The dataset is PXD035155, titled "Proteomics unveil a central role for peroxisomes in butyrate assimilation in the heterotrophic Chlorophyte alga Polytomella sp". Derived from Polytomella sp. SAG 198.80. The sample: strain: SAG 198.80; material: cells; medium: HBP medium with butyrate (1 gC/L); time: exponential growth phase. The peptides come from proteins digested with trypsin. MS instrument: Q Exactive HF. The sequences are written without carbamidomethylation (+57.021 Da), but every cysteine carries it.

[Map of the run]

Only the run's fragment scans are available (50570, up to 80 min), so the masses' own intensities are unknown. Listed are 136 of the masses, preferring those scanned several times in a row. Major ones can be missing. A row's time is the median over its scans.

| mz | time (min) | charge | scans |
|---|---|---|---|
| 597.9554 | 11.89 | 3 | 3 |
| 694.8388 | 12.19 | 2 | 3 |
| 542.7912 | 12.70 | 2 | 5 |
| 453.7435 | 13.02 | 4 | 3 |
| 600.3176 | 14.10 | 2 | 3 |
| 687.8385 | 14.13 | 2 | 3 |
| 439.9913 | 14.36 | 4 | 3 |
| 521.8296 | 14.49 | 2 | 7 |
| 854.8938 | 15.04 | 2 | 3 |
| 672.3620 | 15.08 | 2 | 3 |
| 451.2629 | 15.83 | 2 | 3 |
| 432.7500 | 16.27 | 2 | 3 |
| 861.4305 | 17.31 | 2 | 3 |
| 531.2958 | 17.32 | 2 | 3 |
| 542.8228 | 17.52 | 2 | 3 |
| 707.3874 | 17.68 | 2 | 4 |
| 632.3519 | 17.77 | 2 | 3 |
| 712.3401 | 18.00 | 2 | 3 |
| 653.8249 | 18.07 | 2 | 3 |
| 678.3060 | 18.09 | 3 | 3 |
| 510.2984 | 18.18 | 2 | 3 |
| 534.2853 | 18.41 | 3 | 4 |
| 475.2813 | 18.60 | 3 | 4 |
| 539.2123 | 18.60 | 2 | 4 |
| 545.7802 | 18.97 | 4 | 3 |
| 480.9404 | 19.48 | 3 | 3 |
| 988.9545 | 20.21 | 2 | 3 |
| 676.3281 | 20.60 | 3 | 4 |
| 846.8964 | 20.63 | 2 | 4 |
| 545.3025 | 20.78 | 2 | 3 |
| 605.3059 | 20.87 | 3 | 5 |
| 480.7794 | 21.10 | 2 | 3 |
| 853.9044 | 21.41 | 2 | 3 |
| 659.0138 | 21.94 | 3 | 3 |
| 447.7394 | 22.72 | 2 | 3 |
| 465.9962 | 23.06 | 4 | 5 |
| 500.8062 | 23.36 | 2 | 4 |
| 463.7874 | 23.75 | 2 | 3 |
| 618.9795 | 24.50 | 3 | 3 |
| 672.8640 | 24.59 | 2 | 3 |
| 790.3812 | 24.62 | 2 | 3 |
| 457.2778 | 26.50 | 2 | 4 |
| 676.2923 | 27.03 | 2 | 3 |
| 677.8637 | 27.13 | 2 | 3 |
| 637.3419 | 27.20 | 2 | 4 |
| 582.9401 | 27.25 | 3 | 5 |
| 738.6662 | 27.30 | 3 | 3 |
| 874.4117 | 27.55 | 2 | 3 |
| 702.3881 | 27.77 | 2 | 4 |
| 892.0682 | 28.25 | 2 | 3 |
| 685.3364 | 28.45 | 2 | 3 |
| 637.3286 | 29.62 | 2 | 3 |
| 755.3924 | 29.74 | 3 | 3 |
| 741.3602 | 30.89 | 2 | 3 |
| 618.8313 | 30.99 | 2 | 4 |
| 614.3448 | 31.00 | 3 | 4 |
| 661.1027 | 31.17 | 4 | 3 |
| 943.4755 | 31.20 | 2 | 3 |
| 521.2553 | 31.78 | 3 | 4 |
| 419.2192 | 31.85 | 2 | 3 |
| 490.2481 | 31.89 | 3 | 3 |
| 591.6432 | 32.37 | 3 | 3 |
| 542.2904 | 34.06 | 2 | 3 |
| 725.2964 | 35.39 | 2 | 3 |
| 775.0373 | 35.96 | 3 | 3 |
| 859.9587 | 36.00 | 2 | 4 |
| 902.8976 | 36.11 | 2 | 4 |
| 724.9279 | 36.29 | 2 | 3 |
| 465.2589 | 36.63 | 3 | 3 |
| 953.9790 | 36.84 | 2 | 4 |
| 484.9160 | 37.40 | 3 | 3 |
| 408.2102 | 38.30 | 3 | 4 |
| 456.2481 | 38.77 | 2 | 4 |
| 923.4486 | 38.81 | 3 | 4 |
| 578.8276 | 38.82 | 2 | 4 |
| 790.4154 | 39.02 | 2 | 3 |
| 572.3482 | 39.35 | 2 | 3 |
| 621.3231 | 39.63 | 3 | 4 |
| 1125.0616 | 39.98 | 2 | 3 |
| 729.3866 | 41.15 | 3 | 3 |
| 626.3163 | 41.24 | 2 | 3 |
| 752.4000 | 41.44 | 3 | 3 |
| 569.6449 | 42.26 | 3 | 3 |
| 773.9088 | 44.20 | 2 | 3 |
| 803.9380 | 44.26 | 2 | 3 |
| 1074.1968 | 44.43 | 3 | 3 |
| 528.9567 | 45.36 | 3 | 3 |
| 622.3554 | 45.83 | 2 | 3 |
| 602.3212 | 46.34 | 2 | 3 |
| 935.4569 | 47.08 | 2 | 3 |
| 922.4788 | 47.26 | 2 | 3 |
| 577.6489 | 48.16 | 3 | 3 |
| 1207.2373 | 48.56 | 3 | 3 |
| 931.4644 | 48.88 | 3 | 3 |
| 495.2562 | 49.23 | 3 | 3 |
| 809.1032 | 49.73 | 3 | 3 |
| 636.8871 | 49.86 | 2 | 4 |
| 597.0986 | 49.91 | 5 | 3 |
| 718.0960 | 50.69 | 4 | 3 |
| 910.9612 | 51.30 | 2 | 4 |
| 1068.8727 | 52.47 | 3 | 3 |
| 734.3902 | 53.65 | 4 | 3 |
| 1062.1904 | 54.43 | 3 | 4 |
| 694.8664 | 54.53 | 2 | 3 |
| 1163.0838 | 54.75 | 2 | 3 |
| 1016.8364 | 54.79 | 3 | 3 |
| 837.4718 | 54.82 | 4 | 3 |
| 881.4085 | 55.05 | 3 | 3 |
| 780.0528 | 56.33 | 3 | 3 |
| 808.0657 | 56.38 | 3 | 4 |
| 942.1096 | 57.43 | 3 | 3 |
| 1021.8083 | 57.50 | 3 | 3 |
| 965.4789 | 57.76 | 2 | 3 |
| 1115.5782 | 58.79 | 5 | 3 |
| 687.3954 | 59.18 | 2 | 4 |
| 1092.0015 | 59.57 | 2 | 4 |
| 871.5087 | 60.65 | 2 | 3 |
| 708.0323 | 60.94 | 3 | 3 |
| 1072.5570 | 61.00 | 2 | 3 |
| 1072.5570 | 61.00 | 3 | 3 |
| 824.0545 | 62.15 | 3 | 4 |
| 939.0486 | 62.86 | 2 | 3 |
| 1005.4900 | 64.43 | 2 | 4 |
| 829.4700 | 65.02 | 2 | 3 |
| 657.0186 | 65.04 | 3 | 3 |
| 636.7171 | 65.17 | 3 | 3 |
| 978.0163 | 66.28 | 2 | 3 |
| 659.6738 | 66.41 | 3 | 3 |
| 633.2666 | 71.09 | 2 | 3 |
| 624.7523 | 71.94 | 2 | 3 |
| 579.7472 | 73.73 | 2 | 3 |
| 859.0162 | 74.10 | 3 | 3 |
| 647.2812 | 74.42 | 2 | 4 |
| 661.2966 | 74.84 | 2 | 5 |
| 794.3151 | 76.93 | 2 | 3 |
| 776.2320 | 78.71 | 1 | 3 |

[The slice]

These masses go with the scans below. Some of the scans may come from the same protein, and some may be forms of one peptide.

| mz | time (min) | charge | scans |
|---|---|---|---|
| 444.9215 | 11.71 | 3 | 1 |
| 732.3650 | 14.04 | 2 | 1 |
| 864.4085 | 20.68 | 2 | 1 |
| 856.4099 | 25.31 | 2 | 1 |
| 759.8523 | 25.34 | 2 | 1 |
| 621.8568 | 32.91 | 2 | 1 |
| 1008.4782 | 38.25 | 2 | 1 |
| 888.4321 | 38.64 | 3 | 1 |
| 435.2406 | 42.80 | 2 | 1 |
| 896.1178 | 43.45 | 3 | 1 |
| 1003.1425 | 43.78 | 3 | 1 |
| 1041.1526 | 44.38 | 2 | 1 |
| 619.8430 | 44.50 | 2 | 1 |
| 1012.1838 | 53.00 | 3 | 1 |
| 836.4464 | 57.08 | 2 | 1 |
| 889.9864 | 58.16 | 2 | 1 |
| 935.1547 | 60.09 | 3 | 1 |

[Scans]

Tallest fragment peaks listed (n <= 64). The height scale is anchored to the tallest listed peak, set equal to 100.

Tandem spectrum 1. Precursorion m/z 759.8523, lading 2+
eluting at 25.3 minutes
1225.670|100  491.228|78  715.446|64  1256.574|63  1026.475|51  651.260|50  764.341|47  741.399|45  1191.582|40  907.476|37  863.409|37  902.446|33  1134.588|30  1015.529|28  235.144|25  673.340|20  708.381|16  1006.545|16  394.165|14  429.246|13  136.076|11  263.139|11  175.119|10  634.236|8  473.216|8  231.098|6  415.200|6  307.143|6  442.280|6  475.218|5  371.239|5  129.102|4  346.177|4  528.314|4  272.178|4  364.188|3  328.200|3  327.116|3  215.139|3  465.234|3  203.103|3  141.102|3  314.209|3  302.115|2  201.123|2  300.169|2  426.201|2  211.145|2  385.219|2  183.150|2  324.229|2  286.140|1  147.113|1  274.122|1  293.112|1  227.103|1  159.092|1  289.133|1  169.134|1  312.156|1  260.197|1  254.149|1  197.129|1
Interpretation: YVTEYVLCPSCK - 0.99
Assignments:
ion	m/z
y1	147.113
y2	307.143
y4	491.228
y5	651.260
y6	764.341
y7	863.409
y8	1026.475
y10	1256.574
b2	263.139
b3	364.188
y1-H2O	129.102
y2-H2O	289.133
y4-H2O	473.216
y5-NH3	634.236
b3-H2O	346.177
b4-H2O	475.218
a2	235.144
int. VT	201.123
int. TE-CO	203.103
int. TE	231.098
int. LC	274.122
int. EY	293.112
immonium Y	136.076

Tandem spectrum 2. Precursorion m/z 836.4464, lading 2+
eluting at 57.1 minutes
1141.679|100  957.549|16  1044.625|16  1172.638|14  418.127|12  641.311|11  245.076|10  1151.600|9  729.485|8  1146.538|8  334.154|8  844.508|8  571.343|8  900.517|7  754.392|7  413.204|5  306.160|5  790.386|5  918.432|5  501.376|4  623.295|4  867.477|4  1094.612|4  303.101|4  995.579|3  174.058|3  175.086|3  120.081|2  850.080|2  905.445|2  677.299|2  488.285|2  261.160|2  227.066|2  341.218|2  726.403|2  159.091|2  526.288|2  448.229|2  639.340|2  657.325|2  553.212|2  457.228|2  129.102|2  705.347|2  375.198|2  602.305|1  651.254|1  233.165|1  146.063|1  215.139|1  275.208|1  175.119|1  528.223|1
Interpretation: [Acetyl]-MEDLPSLDLDLLKK - 0.99
Assignments:
ion	m/z
y2	275.208
y4	501.376
y6	729.485
y7	844.508
y9	1044.625
y10	1141.679
y10++	571.343
b1	174.058
b2	303.101
b3	418.127
y1-H2O	129.102
b13-H2O++	754.392
a1	146.063
int. ED-H2O	227.066
int. ED	245.076
int. DLPS	413.204
int. LDLD	457.228
int. PSLDL	526.288
int. PSLDLD	641.311

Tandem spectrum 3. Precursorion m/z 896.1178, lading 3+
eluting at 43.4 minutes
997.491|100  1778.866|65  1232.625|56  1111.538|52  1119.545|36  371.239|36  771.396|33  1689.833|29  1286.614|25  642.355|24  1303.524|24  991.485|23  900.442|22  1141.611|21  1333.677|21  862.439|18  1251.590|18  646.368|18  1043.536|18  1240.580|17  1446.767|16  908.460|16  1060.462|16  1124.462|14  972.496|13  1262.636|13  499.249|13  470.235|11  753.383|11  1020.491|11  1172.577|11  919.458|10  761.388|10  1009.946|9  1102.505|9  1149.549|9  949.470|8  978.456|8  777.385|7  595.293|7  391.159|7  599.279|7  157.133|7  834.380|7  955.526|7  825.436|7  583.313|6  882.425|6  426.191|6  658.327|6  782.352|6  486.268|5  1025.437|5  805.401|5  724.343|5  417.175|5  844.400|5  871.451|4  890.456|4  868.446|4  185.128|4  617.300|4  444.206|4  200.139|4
Interpretation: AIETGWIHPTINLENPEEGVDPVR - 0.99
Assignments:
ion	m/z
y3	371.239
y4	486.268
y6	642.355
y8	900.442
y9	997.491
y9++	499.249
y10	1111.538
y11	1240.580
y16	1778.866
b2	185.128
b6	658.327
b7	771.396
b8	908.460
b12	1333.677
b13	1446.767
b15	1689.833
y8-H2O	882.425
b7-H2O	753.383
b17-H2O++	949.470
b21-H2O++	1149.549
a2	157.133
parent-NH3+++	890.456

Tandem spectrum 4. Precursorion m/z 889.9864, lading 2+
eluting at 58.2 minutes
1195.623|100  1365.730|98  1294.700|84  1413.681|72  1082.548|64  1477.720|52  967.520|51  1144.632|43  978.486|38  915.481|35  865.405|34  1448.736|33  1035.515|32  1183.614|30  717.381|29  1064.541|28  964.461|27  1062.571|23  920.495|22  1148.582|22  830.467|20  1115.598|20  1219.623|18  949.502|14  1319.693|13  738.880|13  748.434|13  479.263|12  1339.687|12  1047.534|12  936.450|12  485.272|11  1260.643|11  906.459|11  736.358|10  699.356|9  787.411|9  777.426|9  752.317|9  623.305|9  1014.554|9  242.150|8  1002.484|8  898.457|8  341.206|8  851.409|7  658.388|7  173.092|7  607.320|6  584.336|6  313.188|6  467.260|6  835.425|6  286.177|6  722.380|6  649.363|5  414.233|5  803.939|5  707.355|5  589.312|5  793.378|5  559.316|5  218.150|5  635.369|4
Interpretation: TALQAVIDHIQEELAK - 0.99
Assignments:
ion	m/z
y2	218.150
y5	589.312
y6	717.381
y7	830.467
y8	967.520
y9	1082.548
y10	1195.623
y11	1294.700
y12	1365.730
y14++	803.939
b2	173.092
b3	286.177
b4	414.233
b5	485.272
b6	584.336
b9	949.502
b12	1319.693
b13	1448.736
y6-H2O	699.356
y9-H2O	1064.541
y13-NH3++	738.880
b5-H2O	467.260
int. LQ	242.150
int. ALQ	313.188
int. IDHI	479.263

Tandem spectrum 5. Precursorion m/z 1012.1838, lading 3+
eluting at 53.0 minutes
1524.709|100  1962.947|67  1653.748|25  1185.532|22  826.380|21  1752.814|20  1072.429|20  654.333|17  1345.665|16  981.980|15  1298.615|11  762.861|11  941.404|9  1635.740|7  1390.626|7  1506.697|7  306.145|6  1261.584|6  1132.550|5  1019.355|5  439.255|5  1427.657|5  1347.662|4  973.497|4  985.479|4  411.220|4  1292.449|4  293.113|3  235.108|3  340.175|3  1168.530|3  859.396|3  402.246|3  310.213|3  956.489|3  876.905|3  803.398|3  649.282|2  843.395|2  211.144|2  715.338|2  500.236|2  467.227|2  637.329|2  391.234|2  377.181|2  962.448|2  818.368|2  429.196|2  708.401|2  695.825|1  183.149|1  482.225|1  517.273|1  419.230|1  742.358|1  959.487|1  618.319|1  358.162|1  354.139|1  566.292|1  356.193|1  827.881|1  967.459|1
Interpretation: no confident match

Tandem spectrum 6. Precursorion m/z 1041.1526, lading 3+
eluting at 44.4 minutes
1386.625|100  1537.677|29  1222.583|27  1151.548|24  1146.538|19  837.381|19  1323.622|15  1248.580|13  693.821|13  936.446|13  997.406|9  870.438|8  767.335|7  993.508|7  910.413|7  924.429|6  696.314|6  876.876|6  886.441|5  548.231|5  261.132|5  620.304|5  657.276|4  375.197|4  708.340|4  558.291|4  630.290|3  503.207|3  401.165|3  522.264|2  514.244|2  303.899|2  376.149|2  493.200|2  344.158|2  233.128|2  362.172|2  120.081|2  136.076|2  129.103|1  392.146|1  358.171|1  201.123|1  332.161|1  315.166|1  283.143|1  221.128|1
Interpretation: STGELKGDGTVTFEDPYTAGSAVEWFNNK as its M+1 isotope - 0.90
Assignments:
ion	m/z
y3	375.197
y4	522.264
y5	708.340
y6	837.381
y7	936.446
y10	1151.548
y11	1222.583
y12	1323.622
b12	1146.538
b15	1537.677
y1-H2O	129.103
y3-NH3	358.171
b11-H2O++	514.244
int. GSAV	315.166
int. DPY	376.149
immonium F	120.081
immonium Y	136.076

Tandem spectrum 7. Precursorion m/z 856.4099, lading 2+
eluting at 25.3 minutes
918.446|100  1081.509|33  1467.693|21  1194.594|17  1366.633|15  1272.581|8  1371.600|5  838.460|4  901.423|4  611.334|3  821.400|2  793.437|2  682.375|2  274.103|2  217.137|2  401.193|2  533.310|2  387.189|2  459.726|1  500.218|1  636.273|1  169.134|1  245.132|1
Interpretation: LMTGDLYPCQGTVTR - 0.99
Assignments:
ion	m/z
y5	533.310
y7	821.400
y8	918.446
y8++	459.726
y9	1081.509
y10	1194.594
y12	1366.633
y13	1467.693
b2	245.132
y8-NH3	901.423
b5-H2O	500.218
a2	217.137
int. TGD	274.103
int. TGDL	387.189

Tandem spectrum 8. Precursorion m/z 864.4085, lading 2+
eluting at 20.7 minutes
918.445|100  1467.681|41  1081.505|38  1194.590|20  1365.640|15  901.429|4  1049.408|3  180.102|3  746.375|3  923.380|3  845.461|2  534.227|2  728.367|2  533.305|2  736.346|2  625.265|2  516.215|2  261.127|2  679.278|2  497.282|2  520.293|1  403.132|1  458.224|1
Relative to scan 7, the neutral mass is about 16.00 Da heavier. Recurring here: scan 7's y5, y8, y9, y10 and y13. Shifted by that mass: that scan's b2 to 261.127.
Interpretation: LM[Oxidation]TGDLYPCQGTVTR - 0.90
Assignments:
ion	m/z
y5	533.305
y8	918.445
y9	1081.505
y10	1194.590
y13	1467.681
b2	261.127
b5	534.227
y8-NH3	901.429
b5-H2O	516.215
b7-CH4SO	746.375

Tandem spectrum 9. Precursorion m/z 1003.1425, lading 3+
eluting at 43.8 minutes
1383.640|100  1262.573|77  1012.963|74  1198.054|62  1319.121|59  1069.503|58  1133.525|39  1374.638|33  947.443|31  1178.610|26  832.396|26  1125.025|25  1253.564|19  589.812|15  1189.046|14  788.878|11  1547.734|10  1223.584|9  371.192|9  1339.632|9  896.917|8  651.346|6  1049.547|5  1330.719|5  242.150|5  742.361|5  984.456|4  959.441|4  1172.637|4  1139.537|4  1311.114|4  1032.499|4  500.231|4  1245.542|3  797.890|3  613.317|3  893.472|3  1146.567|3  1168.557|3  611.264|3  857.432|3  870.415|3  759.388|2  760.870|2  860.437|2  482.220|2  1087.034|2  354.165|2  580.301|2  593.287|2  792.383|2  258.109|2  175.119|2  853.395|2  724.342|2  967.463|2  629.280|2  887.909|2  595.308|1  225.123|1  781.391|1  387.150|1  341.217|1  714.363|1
Interpretation: LQELEEQIMTESGPEDERLEALYER - 0.99
Assignments:
ion	m/z
y1	175.119
y4	580.301
y5	651.346
y7	893.472
y9	1178.610
y9++	589.812
y13++	788.878
y14++	832.396
y15++	896.917
y16++	947.443
y17++	1012.963
y18++	1069.503
y19++	1133.525
y20++	1198.054
y21++	1262.573
y22++	1319.121
y23++	1383.640
b2	242.150
b3	371.192
b5	613.317
b6	742.361
b7	870.415
y15-H2O++	887.909
y19-NH3++	1125.025
y20-H2O++	1189.046
y21-H2O++	1253.564
y23-H2O++	1374.638
b2-NH3	225.123
b3-NH3	354.165
b5-H2O	595.308
b6-H2O	724.342
b7-NH3	853.395
a6	714.363
int. QE	258.109
int. EEQ	387.150
int. QELE	500.231

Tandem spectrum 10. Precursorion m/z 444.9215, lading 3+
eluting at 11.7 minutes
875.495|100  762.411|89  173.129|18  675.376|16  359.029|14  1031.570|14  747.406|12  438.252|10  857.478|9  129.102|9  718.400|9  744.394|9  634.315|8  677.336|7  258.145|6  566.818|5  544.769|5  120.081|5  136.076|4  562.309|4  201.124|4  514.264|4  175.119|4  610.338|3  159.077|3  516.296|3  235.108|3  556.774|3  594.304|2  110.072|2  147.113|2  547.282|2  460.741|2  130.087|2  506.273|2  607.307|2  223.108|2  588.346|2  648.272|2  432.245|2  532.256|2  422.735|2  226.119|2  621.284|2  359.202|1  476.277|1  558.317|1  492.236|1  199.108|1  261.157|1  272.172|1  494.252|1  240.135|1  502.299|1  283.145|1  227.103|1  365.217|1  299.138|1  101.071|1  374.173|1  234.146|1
Interpretation: TVTGVLSSRPTSK - 0.99
Assignments:
ion	m/z
y1	147.113
y2	234.146
y4	432.245
y5	588.346
y6	675.376
y7	762.411
y8	875.495
y8++	438.252
y10++	516.296
y11++	566.818
b2	201.124
y1-H2O	129.102
y1-NH3	130.087
y7-H2O	744.394
y8-H2O	857.478
a2	173.129
int. TG	159.077
int. PT	199.108
int. VTG-H2O	240.135
int. VTG	258.145

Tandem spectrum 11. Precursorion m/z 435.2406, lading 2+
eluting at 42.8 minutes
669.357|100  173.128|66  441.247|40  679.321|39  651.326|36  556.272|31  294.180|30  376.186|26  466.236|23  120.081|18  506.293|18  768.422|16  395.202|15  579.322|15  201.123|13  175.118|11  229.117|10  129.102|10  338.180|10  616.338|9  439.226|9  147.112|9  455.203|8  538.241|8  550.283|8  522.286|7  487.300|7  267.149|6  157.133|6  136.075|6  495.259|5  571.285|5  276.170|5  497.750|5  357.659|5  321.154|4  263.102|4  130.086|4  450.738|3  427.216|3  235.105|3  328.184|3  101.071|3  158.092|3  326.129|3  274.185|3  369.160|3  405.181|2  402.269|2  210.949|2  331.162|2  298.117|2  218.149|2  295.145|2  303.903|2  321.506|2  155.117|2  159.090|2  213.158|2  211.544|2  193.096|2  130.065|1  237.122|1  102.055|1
Interpretation: TVLDFFK - 0.99
Assignments:
ion	m/z
y1	147.112
y2	294.180
y3	441.247
y4	556.272
y5	669.357
y6	768.422
b2	201.123
y1-H2O	129.102
y1-NH3	130.086
y2-H2O	276.170
a2	173.128
int. VL	213.158
int. LD	229.117
int. DF-CO	235.105
int. DF	263.102
int. FF-CO	267.149
int. FF	295.145
int. VLD	328.184
int. LDF	376.186
immonium F	120.081

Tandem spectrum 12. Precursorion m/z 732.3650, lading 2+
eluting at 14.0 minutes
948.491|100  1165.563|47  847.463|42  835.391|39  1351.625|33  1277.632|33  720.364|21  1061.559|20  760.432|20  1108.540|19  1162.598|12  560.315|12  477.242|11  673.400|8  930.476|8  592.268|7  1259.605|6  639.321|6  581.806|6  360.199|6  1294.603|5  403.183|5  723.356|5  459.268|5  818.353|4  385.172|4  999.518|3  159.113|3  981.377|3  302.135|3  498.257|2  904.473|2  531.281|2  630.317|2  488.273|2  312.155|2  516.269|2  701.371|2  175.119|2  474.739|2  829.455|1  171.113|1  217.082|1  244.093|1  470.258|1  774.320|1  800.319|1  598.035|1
Interpretation: SVDTLLDKDSNTR - 0.90
Assignments:
ion	m/z
y1	175.119
y4	477.242
y5	592.268
y6	720.364
y7	835.391
y8++	474.739
y9	1061.559
y9++	531.281
y10	1162.598
y10++	581.806
y11	1277.632
y11++	639.321
b3	302.135
b4	403.183
b5	516.269
y11-H2O++	630.317
b4-H2O	385.172
b5-H2O	498.257
a2	159.113
a5	488.273
int. DT	217.082

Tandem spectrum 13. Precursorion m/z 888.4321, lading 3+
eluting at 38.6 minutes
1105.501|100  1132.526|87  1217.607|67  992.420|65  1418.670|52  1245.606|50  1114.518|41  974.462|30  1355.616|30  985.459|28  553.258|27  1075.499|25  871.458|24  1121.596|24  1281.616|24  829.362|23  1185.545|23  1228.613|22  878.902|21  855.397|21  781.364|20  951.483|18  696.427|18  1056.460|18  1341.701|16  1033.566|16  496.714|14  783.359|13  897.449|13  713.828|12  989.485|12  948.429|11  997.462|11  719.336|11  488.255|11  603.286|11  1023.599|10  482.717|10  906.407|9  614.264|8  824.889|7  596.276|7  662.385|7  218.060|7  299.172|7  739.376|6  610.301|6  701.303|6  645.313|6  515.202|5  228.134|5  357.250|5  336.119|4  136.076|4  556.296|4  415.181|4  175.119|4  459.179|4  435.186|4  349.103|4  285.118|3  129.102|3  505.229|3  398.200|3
Interpretation: [Gln->pyro-Glu]-QHEHVSQYLLAELGTSGNLDGQQR - 0.99
Assignments:
ion	m/z
y1	175.119
y4	488.255
y5	603.286
y9	974.462
y10	1075.499
y11	1132.526
y12	1245.606
b4	515.202
b5	614.264
b6	701.303
b7	829.362
b7++	415.181
b8	992.420
b8++	496.714
b9	1105.501
b9++	553.258
b11++	645.313
b12	1418.670
y11-H2O	1114.518
y12-NH3	1228.613
int. NL	228.134
immonium Y	136.076
Likely interfering peptide: DYGVLIEDGPDAGVSLR [z=2] - b3 336.119, b4 435.186, y9 871.458, y13 1341.701

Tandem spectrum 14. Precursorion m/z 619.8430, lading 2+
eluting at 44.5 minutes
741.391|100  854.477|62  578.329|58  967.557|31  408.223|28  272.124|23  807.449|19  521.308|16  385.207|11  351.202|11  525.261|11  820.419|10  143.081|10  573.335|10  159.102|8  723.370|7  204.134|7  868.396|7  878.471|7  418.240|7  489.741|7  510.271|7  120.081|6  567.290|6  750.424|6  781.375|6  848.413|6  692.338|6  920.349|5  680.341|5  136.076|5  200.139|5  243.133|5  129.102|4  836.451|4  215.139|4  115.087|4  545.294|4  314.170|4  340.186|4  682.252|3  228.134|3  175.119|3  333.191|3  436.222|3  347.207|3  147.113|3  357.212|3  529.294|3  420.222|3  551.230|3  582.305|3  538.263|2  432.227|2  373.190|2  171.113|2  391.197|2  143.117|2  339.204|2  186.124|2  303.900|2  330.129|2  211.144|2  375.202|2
Interpretation: AAELLYGLGFGK - 0.99
Assignments:
ion	m/z
y1	147.113
y2	204.134
y3	351.202
y4	408.223
y5	521.308
y6	578.329
y7	741.391
y8	854.477
y9	967.557
b2	143.081
b3	272.124
b4	385.207
y1-H2O	129.102
y2-H2O	186.124
y3-H2O	333.191
y4-NH3	391.197
a2	115.087
a4	357.212
int. GL-CO	143.117
int. GL	171.113
int. EL-CO	215.139
int. GLG	228.134
int. EL	243.133
int. AEL	314.170
int. GLGF	375.202
immonium F	120.081
immonium Y	136.076

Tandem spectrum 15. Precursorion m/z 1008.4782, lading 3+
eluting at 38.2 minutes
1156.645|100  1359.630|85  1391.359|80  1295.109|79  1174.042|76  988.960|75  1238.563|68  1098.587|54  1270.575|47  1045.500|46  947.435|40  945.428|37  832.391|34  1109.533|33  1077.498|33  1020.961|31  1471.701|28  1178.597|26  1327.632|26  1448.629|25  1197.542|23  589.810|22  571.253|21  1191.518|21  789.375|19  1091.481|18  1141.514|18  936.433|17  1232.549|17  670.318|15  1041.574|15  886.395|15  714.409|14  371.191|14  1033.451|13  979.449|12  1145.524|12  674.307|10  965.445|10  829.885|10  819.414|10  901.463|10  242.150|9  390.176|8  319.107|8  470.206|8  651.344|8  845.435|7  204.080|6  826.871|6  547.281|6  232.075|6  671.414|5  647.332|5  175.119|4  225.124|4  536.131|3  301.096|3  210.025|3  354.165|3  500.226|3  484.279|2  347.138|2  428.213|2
Compared with scan 9, this peptide measures about 16.01 Da heavier. Recurring here: scan 9's b2, b3, y1, y5, y9, y9++, y14++ and y16++. Moved by the same mass, divided by the ion's charge: that scan's y17++ to 1020.961, y18++ to 1077.498, y19++ to 1141.514, y21++ to 1270.575.
Interpretation: LQELEEQIM[Oxidation]TESGPEDERLEALYER - 0.99
Assignments:
ion	m/z
y1	175.119
y5	651.344
y9	1178.597
y9++	589.810
y10++	647.332
y14++	832.391
y16++	947.435
y17++	1020.961
y18++	1077.498
y19++	1141.514
y21++	1270.575
b2	242.150
b3	371.191
b4	484.279
y17-CH4SO++	988.960
y18-CH4SO++	1045.500
y19-CH4SO++	1109.533
y20-NH3++	1197.542
b2-NH3	225.124
b3-NH3	354.165

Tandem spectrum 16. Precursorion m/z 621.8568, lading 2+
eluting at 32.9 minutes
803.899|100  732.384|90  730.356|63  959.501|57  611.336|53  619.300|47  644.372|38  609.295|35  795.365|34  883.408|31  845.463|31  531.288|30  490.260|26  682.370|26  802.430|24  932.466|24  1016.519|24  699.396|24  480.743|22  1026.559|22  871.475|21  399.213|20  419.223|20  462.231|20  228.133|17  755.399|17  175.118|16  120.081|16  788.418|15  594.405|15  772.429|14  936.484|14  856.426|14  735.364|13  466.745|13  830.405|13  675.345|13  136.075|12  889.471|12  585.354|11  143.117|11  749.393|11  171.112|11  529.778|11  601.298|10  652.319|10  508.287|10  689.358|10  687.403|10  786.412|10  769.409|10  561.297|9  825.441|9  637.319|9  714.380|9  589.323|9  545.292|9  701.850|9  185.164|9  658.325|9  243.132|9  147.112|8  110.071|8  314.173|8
Interpretation: AVLNILEASQGK - 0.99
Assignments:
ion	m/z
y1	147.112
y4	419.223
y5	490.260
y6	619.300
y7	732.384
y8	845.463
y9	959.501
b2	171.112
y6-H2O	601.298
y7-H2O	714.380
a2	143.117

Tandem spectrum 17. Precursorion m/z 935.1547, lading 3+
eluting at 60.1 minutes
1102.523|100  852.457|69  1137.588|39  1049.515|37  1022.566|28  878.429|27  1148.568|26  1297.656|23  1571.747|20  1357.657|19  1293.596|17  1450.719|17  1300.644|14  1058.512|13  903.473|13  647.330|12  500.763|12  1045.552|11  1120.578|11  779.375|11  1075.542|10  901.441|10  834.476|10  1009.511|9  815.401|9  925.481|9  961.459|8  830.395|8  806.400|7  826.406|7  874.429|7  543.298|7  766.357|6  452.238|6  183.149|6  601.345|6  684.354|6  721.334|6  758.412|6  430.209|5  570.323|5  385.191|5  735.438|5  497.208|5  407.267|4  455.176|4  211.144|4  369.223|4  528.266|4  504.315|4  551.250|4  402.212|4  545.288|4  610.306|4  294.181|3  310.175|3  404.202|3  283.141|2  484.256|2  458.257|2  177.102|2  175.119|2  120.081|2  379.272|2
Interpretation: LPPPVLPFHDVSFGYN[Deamidated]GLPANFLYK - 0.90
Assignments:
ion	m/z
y2	310.175
y4	570.323
y5	684.354
y7	852.457
y9	1022.566
y10	1137.588
y11	1300.644
y12	1357.657
b2	211.144
b5	504.315
y10-NH3	1120.578
a2	183.149
int. PAN	283.141
int. PPV	294.181
int. PANF	430.209
int. PFHD	497.208
immonium F	120.081

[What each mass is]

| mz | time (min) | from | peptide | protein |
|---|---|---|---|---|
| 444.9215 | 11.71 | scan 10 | TVTGVLSSRPTSK | ABC transporter domain-containing protein (A0A7S0UP19) |
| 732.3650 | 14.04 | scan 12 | SVDTLLDKDSNTR | Eukaryotic translation initiation factor 2 subunit beta (A0A7S0V415) |
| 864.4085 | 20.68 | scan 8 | LM[Oxidation]TGDLYPCQGTVTR | ABC transporter domain-containing protein (A0A7S0UP19) |
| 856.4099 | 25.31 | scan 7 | LMTGDLYPCQGTVTR | ABC transporter domain-containing protein (A0A7S0UP19) |
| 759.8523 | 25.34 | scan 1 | YVTEYVLCPSCK | Eukaryotic translation initiation factor 2 subunit beta (A0A7S0V415) |
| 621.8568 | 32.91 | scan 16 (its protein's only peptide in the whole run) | AVLNILEASQGK | Paladin (A0A7S0YR86) (rests on one peptide) |
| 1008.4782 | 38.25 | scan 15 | LQELEEQIM[Oxidation]TESGPEDERLEALYER | ABC transporter domain-containing protein (A0A7S0UP19) |
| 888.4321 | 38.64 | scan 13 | [Gln->pyro-Glu]-QHEHVSQYLLAELGTSGNLDGQQR | Eukaryotic translation initiation factor 2 subunit beta (A0A7S0V415) |
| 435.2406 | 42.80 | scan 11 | TVLDFFK | ABC transporter domain-containing protein (A0A7S0UP19) |
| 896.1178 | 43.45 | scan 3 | AIETGWIHPTINLENPEEGVDPVR | 3-oxoacyl-[acyl-carrier-protein] synthase I, chloroplastic (A0A7S0YIT9) |
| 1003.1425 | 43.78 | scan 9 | LQELEEQIMTESGPEDERLEALYER | ABC transporter domain-containing protein (A0A7S0UP19) |
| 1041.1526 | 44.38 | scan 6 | STGELKGDGTVTFEDPYTAGSAVEWFNNK as its M+1 isotope | RRM domain-containing protein (A0A7S0YJD3) |
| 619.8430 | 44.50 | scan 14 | AAELLYGLGFGK | ABC transporter domain-containing protein (A0A7S0UP19) |
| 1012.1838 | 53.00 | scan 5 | unassigned | - |
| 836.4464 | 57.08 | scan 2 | [Acetyl]-MEDLPSLDLDLLKK | Eukaryotic translation initiation factor 2 subunit beta (A0A7S0V415) |
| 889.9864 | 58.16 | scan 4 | TALQAVIDHIQEELAK | ABC transporter domain-containing protein (A0A7S0UP19) |
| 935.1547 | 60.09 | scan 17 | LPPPVLPFHDVSFGYN[Deamidated]GLPANFLYK | ABC transporter domain-containing protein (A0A7S0UP19) |

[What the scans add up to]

- Scans 1, 2, 12 and 13: 4 peptides of Eukaryotic translation initiation factor 2 subunit beta (PPAR00522_LOCUS9872, A0A7S0V415, Polytomella parva). These scans cover residues 1-14, 117-140 and 159-183 of its 217 residues.
- Scans 4, 7, 8, 9, 10, 11, 14, 15 and 17: 7 peptides of ABC transporter domain-containing protein (PPAR00522_LOCUS490, A0A7S0UP19, Polytomella parva). These scans cover residues 46-58, 131-171, 184-195, 366-390, 418-432 and 454-460 of its 600 residues.